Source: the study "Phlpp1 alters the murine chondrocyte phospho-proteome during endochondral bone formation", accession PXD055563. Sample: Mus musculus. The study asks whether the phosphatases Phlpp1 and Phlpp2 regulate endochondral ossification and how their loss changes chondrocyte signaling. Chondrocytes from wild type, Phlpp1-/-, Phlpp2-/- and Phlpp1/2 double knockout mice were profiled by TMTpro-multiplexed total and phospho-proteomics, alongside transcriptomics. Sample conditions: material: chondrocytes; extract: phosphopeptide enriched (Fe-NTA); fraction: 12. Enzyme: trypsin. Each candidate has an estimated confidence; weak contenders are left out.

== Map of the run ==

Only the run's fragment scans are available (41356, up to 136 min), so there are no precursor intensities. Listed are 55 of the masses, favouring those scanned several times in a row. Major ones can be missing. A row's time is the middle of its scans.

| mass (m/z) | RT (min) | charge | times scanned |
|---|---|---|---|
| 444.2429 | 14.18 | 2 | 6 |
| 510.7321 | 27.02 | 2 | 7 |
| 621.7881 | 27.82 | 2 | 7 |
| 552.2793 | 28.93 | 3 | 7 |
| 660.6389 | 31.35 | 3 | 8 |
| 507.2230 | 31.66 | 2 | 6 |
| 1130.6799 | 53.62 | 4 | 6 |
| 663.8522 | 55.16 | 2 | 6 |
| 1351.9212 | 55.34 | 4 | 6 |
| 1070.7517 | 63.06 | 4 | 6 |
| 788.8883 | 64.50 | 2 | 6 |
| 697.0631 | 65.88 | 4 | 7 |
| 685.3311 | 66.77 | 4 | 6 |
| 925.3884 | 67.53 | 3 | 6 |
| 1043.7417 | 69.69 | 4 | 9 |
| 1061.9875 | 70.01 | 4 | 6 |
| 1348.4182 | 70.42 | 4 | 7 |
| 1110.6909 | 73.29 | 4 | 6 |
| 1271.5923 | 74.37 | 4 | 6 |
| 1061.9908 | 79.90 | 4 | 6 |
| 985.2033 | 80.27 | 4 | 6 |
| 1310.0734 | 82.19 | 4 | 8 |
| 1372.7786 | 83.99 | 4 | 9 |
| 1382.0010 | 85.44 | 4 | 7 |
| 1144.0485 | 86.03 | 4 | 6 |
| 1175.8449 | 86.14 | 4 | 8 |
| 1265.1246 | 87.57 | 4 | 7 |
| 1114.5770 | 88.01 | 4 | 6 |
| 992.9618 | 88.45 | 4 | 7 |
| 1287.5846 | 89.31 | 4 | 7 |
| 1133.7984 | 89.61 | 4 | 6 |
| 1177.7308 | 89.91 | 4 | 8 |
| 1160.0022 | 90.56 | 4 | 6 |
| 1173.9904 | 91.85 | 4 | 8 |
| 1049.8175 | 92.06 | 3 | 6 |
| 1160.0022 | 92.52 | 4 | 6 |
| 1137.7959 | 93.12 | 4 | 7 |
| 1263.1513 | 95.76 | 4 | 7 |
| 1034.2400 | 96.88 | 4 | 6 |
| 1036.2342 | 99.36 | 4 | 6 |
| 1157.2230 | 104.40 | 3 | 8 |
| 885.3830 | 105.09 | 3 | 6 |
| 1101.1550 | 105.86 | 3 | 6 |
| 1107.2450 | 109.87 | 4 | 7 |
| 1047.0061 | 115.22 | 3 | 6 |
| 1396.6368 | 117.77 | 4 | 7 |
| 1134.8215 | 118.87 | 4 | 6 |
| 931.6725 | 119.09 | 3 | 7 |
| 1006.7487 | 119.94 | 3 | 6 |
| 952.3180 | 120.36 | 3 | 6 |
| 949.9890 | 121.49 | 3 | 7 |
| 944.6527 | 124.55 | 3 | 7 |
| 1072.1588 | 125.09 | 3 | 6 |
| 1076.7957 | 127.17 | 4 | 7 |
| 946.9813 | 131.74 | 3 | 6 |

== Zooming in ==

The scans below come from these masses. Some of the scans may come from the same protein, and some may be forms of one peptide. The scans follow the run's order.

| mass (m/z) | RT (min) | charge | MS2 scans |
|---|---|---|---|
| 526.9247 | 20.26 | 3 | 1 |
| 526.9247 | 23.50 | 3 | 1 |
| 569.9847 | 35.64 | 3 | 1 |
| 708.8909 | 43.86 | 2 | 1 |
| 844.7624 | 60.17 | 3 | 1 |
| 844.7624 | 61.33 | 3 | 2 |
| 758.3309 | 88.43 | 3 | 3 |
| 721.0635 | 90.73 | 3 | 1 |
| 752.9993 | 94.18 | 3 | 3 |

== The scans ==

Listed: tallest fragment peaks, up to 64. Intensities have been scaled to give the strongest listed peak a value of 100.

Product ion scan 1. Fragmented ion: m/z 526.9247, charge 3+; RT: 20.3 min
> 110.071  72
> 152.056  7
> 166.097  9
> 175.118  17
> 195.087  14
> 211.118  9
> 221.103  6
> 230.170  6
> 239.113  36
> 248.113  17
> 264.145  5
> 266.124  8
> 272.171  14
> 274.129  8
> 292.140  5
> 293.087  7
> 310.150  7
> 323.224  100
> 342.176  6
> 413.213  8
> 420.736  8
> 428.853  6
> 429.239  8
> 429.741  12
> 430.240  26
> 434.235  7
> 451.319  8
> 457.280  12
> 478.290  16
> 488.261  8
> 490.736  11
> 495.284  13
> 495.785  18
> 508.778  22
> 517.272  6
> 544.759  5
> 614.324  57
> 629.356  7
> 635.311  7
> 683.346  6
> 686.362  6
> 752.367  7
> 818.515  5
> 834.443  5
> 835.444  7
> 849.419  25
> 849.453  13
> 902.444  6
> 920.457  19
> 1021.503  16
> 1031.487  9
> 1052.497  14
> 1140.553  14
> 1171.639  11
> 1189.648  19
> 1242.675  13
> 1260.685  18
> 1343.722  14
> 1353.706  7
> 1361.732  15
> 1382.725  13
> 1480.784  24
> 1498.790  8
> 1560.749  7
Peak assignments:
ion	m/z
y1 +R	175.12
y4 +PGT	430.24
y5 +S	517.27
y6 +P	614.32
y4-NH3	413.21
y7-H3PO4	683.35
y7-H3PO4 2+	342.18
b6-H3PO4 2+	434.24
immonium H	110.07
Putative peptide: [TMTpro]-HTAPSS[Phospho]PSPGTR [highly likely, 85%]
From: Transforming growth factor-beta receptor-associated protein 1 (Tgfbrap1, Q3UR70)

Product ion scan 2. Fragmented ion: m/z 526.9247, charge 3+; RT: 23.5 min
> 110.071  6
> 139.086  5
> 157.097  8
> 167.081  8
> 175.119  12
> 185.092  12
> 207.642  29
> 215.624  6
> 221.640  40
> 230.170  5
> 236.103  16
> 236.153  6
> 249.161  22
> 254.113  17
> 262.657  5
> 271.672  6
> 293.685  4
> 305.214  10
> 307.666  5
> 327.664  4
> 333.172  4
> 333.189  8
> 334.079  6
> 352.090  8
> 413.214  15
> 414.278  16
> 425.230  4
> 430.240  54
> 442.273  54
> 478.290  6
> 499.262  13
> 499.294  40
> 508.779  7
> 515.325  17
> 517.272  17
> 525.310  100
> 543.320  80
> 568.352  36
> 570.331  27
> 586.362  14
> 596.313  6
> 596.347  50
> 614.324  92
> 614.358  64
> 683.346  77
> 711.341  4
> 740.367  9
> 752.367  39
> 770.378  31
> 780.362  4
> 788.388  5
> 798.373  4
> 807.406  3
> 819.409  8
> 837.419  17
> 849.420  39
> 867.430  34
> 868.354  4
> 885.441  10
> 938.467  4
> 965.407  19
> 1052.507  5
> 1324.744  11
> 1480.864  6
The same precursor as scan 1, but 3 min later. Recurring here: that scan's y1, y4, y5 and y6.
Peak assignments:
ion	m/z
y1 +R	175.12
y3 +GT	333.19
y4 +P	430.24
y4 2+	215.62
y5 +S	517.27
y6 +P	614.32
y6 2+	307.67
y8 +SS[Phospho]	868.35
y9 +P	965.41
b1 +[TMTpro]-H	442.27
b1 2+	221.64
b2 +T	543.32
b3 +A	614.36
y4-NH3	413.21
y5-H2O	499.26
y6-H2O	596.31
y7-H3PO4	683.35
y8-H3PO4	770.38
y9-H3PO4	867.43
y10-H3PO4	938.47
b2-H2O	525.31
b3-H2O	596.35
a1	414.28
a2	515.33
a3	586.36
int(PS-CO)	157.10
int(PS-H2O)	167.08
int(PS)	185.09
int(PSS[Phospho]-H2O)	334.08
int(PSS[Phospho])	352.09
immonium H	110.07
whole tag	305.21
Putative peptide: [TMTpro]-HTAPSS[Phospho]PSPGTR [almost certain, 98%]
From: Transforming growth factor-beta receptor-associated protein 1 (Tgfbrap1, Q3UR70)

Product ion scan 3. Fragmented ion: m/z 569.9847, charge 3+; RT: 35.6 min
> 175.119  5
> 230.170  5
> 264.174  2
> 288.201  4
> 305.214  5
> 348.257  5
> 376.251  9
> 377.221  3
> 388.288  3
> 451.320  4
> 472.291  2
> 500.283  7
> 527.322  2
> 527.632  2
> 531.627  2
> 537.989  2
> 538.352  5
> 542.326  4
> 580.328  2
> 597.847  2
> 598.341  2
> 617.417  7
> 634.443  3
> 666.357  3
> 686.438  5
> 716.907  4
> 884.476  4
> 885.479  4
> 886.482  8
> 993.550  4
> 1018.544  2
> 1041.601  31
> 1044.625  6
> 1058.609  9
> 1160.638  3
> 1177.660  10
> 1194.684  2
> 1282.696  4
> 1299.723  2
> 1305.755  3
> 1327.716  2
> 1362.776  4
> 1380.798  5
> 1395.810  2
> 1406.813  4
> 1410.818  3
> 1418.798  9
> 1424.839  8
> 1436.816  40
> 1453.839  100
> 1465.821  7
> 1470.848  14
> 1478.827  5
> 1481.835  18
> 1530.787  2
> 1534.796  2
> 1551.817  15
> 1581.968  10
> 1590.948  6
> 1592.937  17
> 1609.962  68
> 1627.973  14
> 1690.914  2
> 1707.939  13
Peak assignments:
ion	m/z
y1 +K[TMTpro]	451.32
y2 +S	538.35
b2 +[TMTpro]-RR	617.42
y7-H3PO4	993.55
b3-H2O	686.44
b8-H3PO4 2+	580.33
parent	1707.94
whole tag	305.21
Putative peptide: [TMTpro]-RRSES[Phospho]GLSK[TMTpro] [about even, 55%]; or [TMTpro]-RRS[Phospho]ESGLSK[TMTpro] [less likely, 30%]
From: PWWP domain-containing DNA repair factor 3A (Pwwp3a, Q6DID5)

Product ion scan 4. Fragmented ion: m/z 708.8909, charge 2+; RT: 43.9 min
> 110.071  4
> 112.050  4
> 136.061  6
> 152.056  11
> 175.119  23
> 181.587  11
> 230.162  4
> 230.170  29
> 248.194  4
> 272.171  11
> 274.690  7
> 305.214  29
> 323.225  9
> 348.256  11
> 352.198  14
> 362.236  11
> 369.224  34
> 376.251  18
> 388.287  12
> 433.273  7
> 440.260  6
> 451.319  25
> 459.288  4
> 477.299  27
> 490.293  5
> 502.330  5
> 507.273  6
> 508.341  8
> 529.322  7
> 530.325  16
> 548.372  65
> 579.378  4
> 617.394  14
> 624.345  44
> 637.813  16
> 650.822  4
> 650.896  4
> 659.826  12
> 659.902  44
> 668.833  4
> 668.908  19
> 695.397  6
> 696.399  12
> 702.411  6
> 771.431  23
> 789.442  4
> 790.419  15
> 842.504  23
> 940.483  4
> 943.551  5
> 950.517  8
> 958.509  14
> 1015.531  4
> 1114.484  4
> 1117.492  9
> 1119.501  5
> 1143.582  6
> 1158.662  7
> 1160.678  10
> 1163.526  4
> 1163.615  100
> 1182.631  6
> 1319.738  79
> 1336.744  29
Peak assignments:
ion	m/z
y1 +K[TMTpro]	451.32
y2 +P	548.37
y5 +PQS[Phospho]	940.48
b1 +[TMTpro]-A	376.25
b2 +T	477.30
b4 +PQ	702.41
y3-H3PO4	617.39
y5-H3PO4	842.50
y6-H3PO4	943.55
b2-H2O	459.29
b5-H3PO4	771.43
a1	348.26
parent-H3PO4 2+	659.90
whole tag	305.21
Putative peptide: [TMTpro]-ATPQS[Phospho]PK[TMTpro] [almost certain, 99%]
From: Inner centromere protein (Incenp, Q9WU62)

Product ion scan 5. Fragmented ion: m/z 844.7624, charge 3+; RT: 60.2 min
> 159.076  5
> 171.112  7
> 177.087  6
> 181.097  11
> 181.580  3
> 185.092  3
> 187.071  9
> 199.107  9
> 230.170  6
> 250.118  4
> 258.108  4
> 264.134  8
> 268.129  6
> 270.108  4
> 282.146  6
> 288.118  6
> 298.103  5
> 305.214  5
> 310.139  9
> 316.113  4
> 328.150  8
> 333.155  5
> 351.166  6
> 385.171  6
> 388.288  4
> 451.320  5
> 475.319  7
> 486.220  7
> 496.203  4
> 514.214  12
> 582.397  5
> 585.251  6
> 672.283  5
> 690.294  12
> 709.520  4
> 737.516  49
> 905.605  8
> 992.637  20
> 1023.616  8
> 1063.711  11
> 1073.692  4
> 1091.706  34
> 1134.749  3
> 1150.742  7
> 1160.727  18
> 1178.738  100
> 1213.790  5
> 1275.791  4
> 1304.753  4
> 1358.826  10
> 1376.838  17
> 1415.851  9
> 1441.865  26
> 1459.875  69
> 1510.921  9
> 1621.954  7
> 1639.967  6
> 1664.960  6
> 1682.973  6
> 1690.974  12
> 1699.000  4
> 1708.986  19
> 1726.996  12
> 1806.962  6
Peak assignments:
ion	m/z
y2 +AS	177.09
y7	690.29
b1 +[TMTpro]-K[TMTpro]	737.52
b3 +PA	905.61
b4 +S	992.64
b5 +V	1091.71
b6 +S	1178.74
b7 +P	1275.79
b8 +T	1376.84
y2-H2O	159.08
y3-H2O	288.12
y7-H2O	672.28
b5-H2O	1073.69
b6-H2O	1160.73
b8-H2O	1358.83
b9-H3PO4	1459.88
a1	709.52
a5	1063.71
a6	1150.74
int(PT-CO)	171.11
int(PT-H2O)	181.10
int(SP)	185.09
int(EG)	187.07
int(PT)	199.11
int(GEA)	258.11
int(EGE-H2O)	298.10
int(PTE-H2O)	310.14
int(EGE)	316.11
int(PTE)	328.15
int(PTEG)	385.17
int(PTEGE)	514.21
int(PTEGEA)	585.25
whole tag	305.21
Putative peptide: [TMTpro]-K[TMTpro]PASVSPTT[Phospho]PTSPTEGEAS [about even, 60%]; or [TMTpro]-K[TMTpro]PASVSPTTPTS[Phospho]PTEGEAS [less likely, 35%]
From: Cytoplasmic dynein 1 light intermediate chain 1 (Dync1li1, Q8R1Q8)

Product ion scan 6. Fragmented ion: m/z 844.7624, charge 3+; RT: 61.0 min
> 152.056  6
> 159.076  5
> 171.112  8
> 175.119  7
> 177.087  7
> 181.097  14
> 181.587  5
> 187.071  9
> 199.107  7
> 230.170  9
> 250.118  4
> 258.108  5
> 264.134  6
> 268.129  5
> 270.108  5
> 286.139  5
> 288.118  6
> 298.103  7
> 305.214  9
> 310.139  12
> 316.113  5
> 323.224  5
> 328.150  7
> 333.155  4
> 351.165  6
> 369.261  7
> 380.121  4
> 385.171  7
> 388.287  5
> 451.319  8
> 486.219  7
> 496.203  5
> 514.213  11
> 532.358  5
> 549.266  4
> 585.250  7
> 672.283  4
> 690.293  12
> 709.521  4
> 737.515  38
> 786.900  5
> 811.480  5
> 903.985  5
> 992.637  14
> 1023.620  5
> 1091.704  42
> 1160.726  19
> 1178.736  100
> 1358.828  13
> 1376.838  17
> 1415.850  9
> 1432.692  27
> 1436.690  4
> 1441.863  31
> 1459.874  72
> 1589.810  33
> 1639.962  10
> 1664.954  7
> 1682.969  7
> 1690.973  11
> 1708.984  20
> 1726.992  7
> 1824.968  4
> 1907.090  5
Peak assignments:
ion	m/z
y2 +AS	177.09
y7	690.29
b1 +[TMTpro]-K[TMTpro]	737.52
b1 2+	369.26
b4 +PAS	992.64
b5 +V	1091.70
b6 +S	1178.74
b8 +PT	1376.84
y2-H2O	159.08
y3-H2O	288.12
y7-H2O	672.28
b6-H2O	1160.73
b8-H2O	1358.83
b9-H3PO4	1459.87
b12-H2O	1824.97
a1	709.52
int(PT-CO)	171.11
int(PT-H2O)	181.10
int(EG)	187.07
int(PT)	199.11
int(GEA)	258.11
int(SPT-H2O)	268.13
int(SPT)	286.14
int(EGE-H2O)	298.10
int(PTE-H2O)	310.14
int(EGE)	316.11
int(PTE)	328.15
int(PTT[Phospho])	380.12
int(PTEG)	385.17
int(PTEGE)	514.21
int(PTEGEA)	585.25
whole tag	305.21
Putative peptide: [TMTpro]-K[TMTpro]PASVSPTT[Phospho]PTSPTEGEAS [about even, 60%]; or [TMTpro]-K[TMTpro]PASVSPTTPTS[Phospho]PTEGEAS [less likely, 25%]
From: Cytoplasmic dynein 1 light intermediate chain 1 (Dync1li1, Q8R1Q8)

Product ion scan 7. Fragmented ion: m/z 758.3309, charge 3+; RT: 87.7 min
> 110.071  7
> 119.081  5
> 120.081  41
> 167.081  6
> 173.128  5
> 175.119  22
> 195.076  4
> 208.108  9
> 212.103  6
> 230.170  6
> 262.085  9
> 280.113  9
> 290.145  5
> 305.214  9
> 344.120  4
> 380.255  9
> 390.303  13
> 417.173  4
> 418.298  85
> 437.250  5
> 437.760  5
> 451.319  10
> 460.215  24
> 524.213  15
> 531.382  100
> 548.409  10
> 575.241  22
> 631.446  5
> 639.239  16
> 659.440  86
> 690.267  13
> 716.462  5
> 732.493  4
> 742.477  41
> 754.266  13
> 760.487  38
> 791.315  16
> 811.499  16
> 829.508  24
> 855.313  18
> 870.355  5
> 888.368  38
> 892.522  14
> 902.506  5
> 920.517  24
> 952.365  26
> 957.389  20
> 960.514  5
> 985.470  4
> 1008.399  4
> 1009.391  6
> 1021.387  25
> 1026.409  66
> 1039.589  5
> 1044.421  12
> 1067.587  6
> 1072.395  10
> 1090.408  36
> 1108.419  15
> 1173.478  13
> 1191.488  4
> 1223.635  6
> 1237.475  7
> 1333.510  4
Peak assignments:
ion	m/z
y1 +R	175.12
y2 +D	290.15
y4 +SM[Oxidation]	524.21
y5 +D	639.24
y6 +D	754.27
y7 +T	855.31
y8 +P	952.37
b1 +[TMTpro]-L	418.30
b2 +L	531.38
b3 +Q	659.44
b4 +T	760.49
b5 +C[Carbamidomethyl]	920.52
b6 +F	1067.59
y4-CH4SO	460.22
y5-CH4SO	575.24
y6-CH4SO	690.27
y7-CH4SO	791.32
y8-CH4SO	888.37
y9-H3PO4	1021.39
y10-H3PO4	1108.42
b4-H2O	742.48
b5-H2O	902.51
b8-H3PO4	1223.64
a1	390.30
a3	631.45
a4	732.49
a5	892.52
a6	1039.59
int(TC[Carbamidomethyl])	262.09
immonium F	120.08
whole tag	305.21
Putative peptide: [TMTpro]-LLQTC[Carbamidomethyl]FSS[Phospho]PTDDSM[Oxidation]DR [highly likely, 95%]
From: Hsp70-binding protein 1 (Hspbp1, Q99P31)

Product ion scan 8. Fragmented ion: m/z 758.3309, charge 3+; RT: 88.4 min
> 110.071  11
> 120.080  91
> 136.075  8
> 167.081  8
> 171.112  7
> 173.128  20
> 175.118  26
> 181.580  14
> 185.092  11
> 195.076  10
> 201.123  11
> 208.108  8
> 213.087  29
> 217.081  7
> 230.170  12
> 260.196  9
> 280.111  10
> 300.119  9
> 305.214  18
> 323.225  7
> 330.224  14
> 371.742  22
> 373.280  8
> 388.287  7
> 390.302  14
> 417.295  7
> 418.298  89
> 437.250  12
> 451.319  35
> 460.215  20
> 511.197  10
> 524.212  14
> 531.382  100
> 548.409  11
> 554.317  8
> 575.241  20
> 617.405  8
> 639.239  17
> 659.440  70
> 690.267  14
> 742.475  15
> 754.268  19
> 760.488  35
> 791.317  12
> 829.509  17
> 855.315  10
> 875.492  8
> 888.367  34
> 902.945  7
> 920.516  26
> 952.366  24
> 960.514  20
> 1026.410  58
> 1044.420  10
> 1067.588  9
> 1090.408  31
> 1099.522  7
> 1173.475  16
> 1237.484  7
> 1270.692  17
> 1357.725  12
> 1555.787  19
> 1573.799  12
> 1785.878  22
The same precursor as scan 7. Shared peaks include that scan's b5, b6, y1, y4, y5, y6, y7 and y8.
Peak assignments:
ion	m/z
y1 +R	175.12
y4 +SM[Oxidation]D	524.21
y5 +D	639.24
y6 +D	754.27
y7 +T	855.32
y8 +P	952.37
b1 +[TMTpro]-L	418.30
b2 +L	531.38
b3 +Q	659.44
b4 +T	760.49
b5 +C[Carbamidomethyl]	920.52
b6 +F	1067.59
y4-CH4SO	460.22
y5-CH4SO	575.24
y6-CH4SO	690.27
y7-CH4SO	791.32
y8-CH4SO	888.37
y9-H3PO4 2+	511.20
b4-H2O	742.48
a1	390.30
int(TD)	217.08
immonium F	120.08
whole tag	305.21
Putative peptide: [TMTpro]-LLQTC[Carbamidomethyl]FSS[Phospho]PTDDSM[Oxidation]DR [highly likely, 95%]
From: Hsp70-binding protein 1 (Hspbp1, Q99P31)

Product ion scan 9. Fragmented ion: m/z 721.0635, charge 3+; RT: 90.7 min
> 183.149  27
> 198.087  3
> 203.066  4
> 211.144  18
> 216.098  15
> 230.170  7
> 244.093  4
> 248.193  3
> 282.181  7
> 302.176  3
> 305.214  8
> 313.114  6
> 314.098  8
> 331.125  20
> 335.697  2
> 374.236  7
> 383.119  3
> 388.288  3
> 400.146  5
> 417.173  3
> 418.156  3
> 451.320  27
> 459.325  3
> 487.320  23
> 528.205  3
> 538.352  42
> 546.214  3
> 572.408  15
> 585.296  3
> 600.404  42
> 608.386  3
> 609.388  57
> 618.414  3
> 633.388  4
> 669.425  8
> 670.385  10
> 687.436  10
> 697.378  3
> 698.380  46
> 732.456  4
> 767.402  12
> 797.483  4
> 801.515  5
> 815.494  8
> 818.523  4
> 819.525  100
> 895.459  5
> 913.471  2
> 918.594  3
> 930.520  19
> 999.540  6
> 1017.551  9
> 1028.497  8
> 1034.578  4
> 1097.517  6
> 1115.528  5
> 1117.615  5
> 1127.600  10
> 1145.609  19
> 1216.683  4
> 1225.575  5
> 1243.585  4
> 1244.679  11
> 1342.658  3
Peak assignments:
ion	m/z
y1 +K[TMTpro]	451.32
y2 +S	538.35
y3 +A	609.39
y5 +PL	819.53
y6 +V	918.59
b2 +[TMTpro]-S[Phospho]L	585.30
b3 +I	698.38
b5 +SQ	913.47
b6 +D	1028.50
b7 +S	1115.53
b8 +Q	1243.59
b9 +V	1342.66
y5-H2O	801.52
b2-H3PO4	487.32
b3-H3PO4	600.40
b4-H3PO4	687.44
b4-H2O	767.40
b5-H3PO4	815.49
b5-H2O	895.46
b6-H3PO4	930.52
b7-H3PO4	1017.55
b7-H2O	1097.52
b8-H3PO4	1145.61
b8-H2O	1225.58
b9-H3PO4	1244.68
a3	670.39
int(PL-CO)	183.15
int(SQ-H2O)	198.09
int(DS)	203.07
int(PL)	211.14
int(SQ)	216.10
int(QD)	244.09
int(PLA)	282.18
int(SQD-H2O)	313.11
int(SQD)	331.13
int(SQDS)	418.16
whole tag	305.21
Putative peptide: [TMTpro]-S[Phospho]LISQDSQVPLASK[TMTpro] [almost certain, 99%]
From: Inner centromere protein (Incenp, Q9WU62)

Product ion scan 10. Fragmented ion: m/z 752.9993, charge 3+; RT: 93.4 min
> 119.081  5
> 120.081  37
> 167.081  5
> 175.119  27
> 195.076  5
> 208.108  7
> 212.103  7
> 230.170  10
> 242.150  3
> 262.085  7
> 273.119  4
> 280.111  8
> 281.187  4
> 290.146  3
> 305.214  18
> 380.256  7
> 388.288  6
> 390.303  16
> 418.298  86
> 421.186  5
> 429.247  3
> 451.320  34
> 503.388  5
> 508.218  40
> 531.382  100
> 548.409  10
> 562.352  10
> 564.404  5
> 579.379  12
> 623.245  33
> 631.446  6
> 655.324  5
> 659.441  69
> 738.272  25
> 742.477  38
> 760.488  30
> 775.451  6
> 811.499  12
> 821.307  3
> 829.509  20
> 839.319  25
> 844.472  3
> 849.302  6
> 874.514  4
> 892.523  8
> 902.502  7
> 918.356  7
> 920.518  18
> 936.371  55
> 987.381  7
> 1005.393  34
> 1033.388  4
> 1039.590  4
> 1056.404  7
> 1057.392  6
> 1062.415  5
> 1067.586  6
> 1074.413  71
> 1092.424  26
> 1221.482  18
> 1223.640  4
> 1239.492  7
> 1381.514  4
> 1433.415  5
Against scan 7, this peptide measures about 15.99 Da lighter. Recurring here: scan 7's b1, b2, b3, b4, b5, b6, y1 and y2. Shifted by that mass: scan 7's y4 to 508.22, y5 to 623.25, y6 to 738.27, y7 to 839.32, y8 to 936.37.
Peak assignments:
ion	m/z
y1 +R	175.12
y2 +D	290.15
y3 +M	421.19
y4 +S	508.22
y5 +D	623.25
y6 +D	738.27
y7 +T	839.32
y8 +P	936.37
b1 +[TMTpro]-L	418.30
b2 +L	531.38
b3 +Q	659.44
b4 +T	760.49
b5 +C[Carbamidomethyl]	920.52
b6 +F	1067.59
y2-NH3	273.12
y7-H2O	821.31
y8-H2O	918.36
y9-H3PO4	1005.39
y10-H3PO4	1092.42
y11-H3PO4	1239.49
b4-H2O	742.48
b5-H2O	902.50
b8-H3PO4	1223.64
a1	390.30
a2	503.39
a3	631.45
a5	892.52
a6	1039.59
int(LQ)	242.15
int(TC[Carbamidomethyl])	262.09
immonium F	120.08
whole tag	305.21
Putative peptide: [TMTpro]-LLQTC[Carbamidomethyl]FSS[Phospho]PTDDSMDR [highly likely, 95%]
From: Hsp70-binding protein 1 (Hspbp1, Q99P31)

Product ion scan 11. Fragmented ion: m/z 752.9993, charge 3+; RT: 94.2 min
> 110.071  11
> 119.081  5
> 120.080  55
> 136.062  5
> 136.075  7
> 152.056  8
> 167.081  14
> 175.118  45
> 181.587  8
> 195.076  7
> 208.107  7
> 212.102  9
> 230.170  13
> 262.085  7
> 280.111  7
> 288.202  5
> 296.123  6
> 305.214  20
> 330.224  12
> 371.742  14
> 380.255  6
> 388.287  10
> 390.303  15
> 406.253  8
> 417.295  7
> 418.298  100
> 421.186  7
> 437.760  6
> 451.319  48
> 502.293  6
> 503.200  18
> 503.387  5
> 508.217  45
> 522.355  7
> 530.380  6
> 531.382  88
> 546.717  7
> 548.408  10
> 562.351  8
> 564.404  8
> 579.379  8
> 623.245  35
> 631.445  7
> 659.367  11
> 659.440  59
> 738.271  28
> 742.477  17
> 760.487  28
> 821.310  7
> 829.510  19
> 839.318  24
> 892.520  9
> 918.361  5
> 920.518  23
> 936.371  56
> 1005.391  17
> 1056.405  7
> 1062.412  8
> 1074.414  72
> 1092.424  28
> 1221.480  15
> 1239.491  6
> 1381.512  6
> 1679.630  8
Same precursor as scan 10. The peaks in common include scan 10's b5, y1, y3, y4, y5, y6, y7 and y8.
Peak assignments:
ion	m/z
y1 +R	175.12
y3 +MD	421.19
y4 +S	508.22
y5 +D	623.25
y6 +D	738.27
y7 +T	839.32
y8 +P	936.37
b1 +[TMTpro]-L	418.30
b2 +L	531.38
b3 +Q	659.44
b4 +T	760.49
b5 +C[Carbamidomethyl]	920.52
y7-H2O	821.31
y8-H2O	918.36
y9-H3PO4	1005.39
y9-H3PO4 2+	503.20
y10-H3PO4	1092.42
y10-H3PO4 2+	546.72
y11-H3PO4	1239.49
b4-H2O	742.48
a1	390.30
a2	503.39
a3	631.45
a5	892.52
int(TC[Carbamidomethyl])	262.09
immonium F	120.08
whole tag	305.21
Putative peptide: [TMTpro]-LLQTC[Carbamidomethyl]FSS[Phospho]PTDDSMDR [almost certain, 99%]
From: Hsp70-binding protein 1 (Hspbp1, Q99P31)

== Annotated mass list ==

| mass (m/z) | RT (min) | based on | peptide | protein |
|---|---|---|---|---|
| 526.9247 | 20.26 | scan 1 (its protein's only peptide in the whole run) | [TMTpro]-HTAPSS[Phospho]PSPGTR | Tgfbrap1 (rests on one peptide) |
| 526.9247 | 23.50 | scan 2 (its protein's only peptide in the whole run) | [TMTpro]-HTAPSS[Phospho]PSPGTR | Tgfbrap1 (rests on one peptide) |
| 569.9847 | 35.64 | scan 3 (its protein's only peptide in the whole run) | [TMTpro]-RRSES[Phospho]GLSK[TMTpro] (site uncertain) | Pwwp3a (rests on one peptide) |
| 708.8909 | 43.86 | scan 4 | [TMTpro]-ATPQS[Phospho]PK[TMTpro] | Incenp |
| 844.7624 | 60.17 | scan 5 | [TMTpro]-K[TMTpro]PASVSPTT[Phospho]PTSPTEGEAS (site uncertain) | Dync1li1 |
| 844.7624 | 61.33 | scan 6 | [TMTpro]-K[TMTpro]PASVSPTT[Phospho]PTSPTEGEAS (site uncertain) | Dync1li1 |
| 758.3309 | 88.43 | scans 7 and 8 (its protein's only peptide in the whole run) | [TMTpro]-LLQTC[Carbamidomethyl]FSS[Phospho]PTDDSM[Oxidation]DR | Hspbp1 (rests on one peptide) |
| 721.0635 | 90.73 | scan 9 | [TMTpro]-S[Phospho]LISQDSQVPLASK[TMTpro] | Incenp |
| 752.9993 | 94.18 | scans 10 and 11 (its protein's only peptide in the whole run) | [TMTpro]-LLQTC[Carbamidomethyl]FSS[Phospho]PTDDSMDR | Hspbp1 (rests on one peptide) |

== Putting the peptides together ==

- Scans 4 and 9: 2 peptides of Inner centromere protein (Incenp, Q9WU62). These scans cover residues 214-220 and 284-297 of its 880 residues.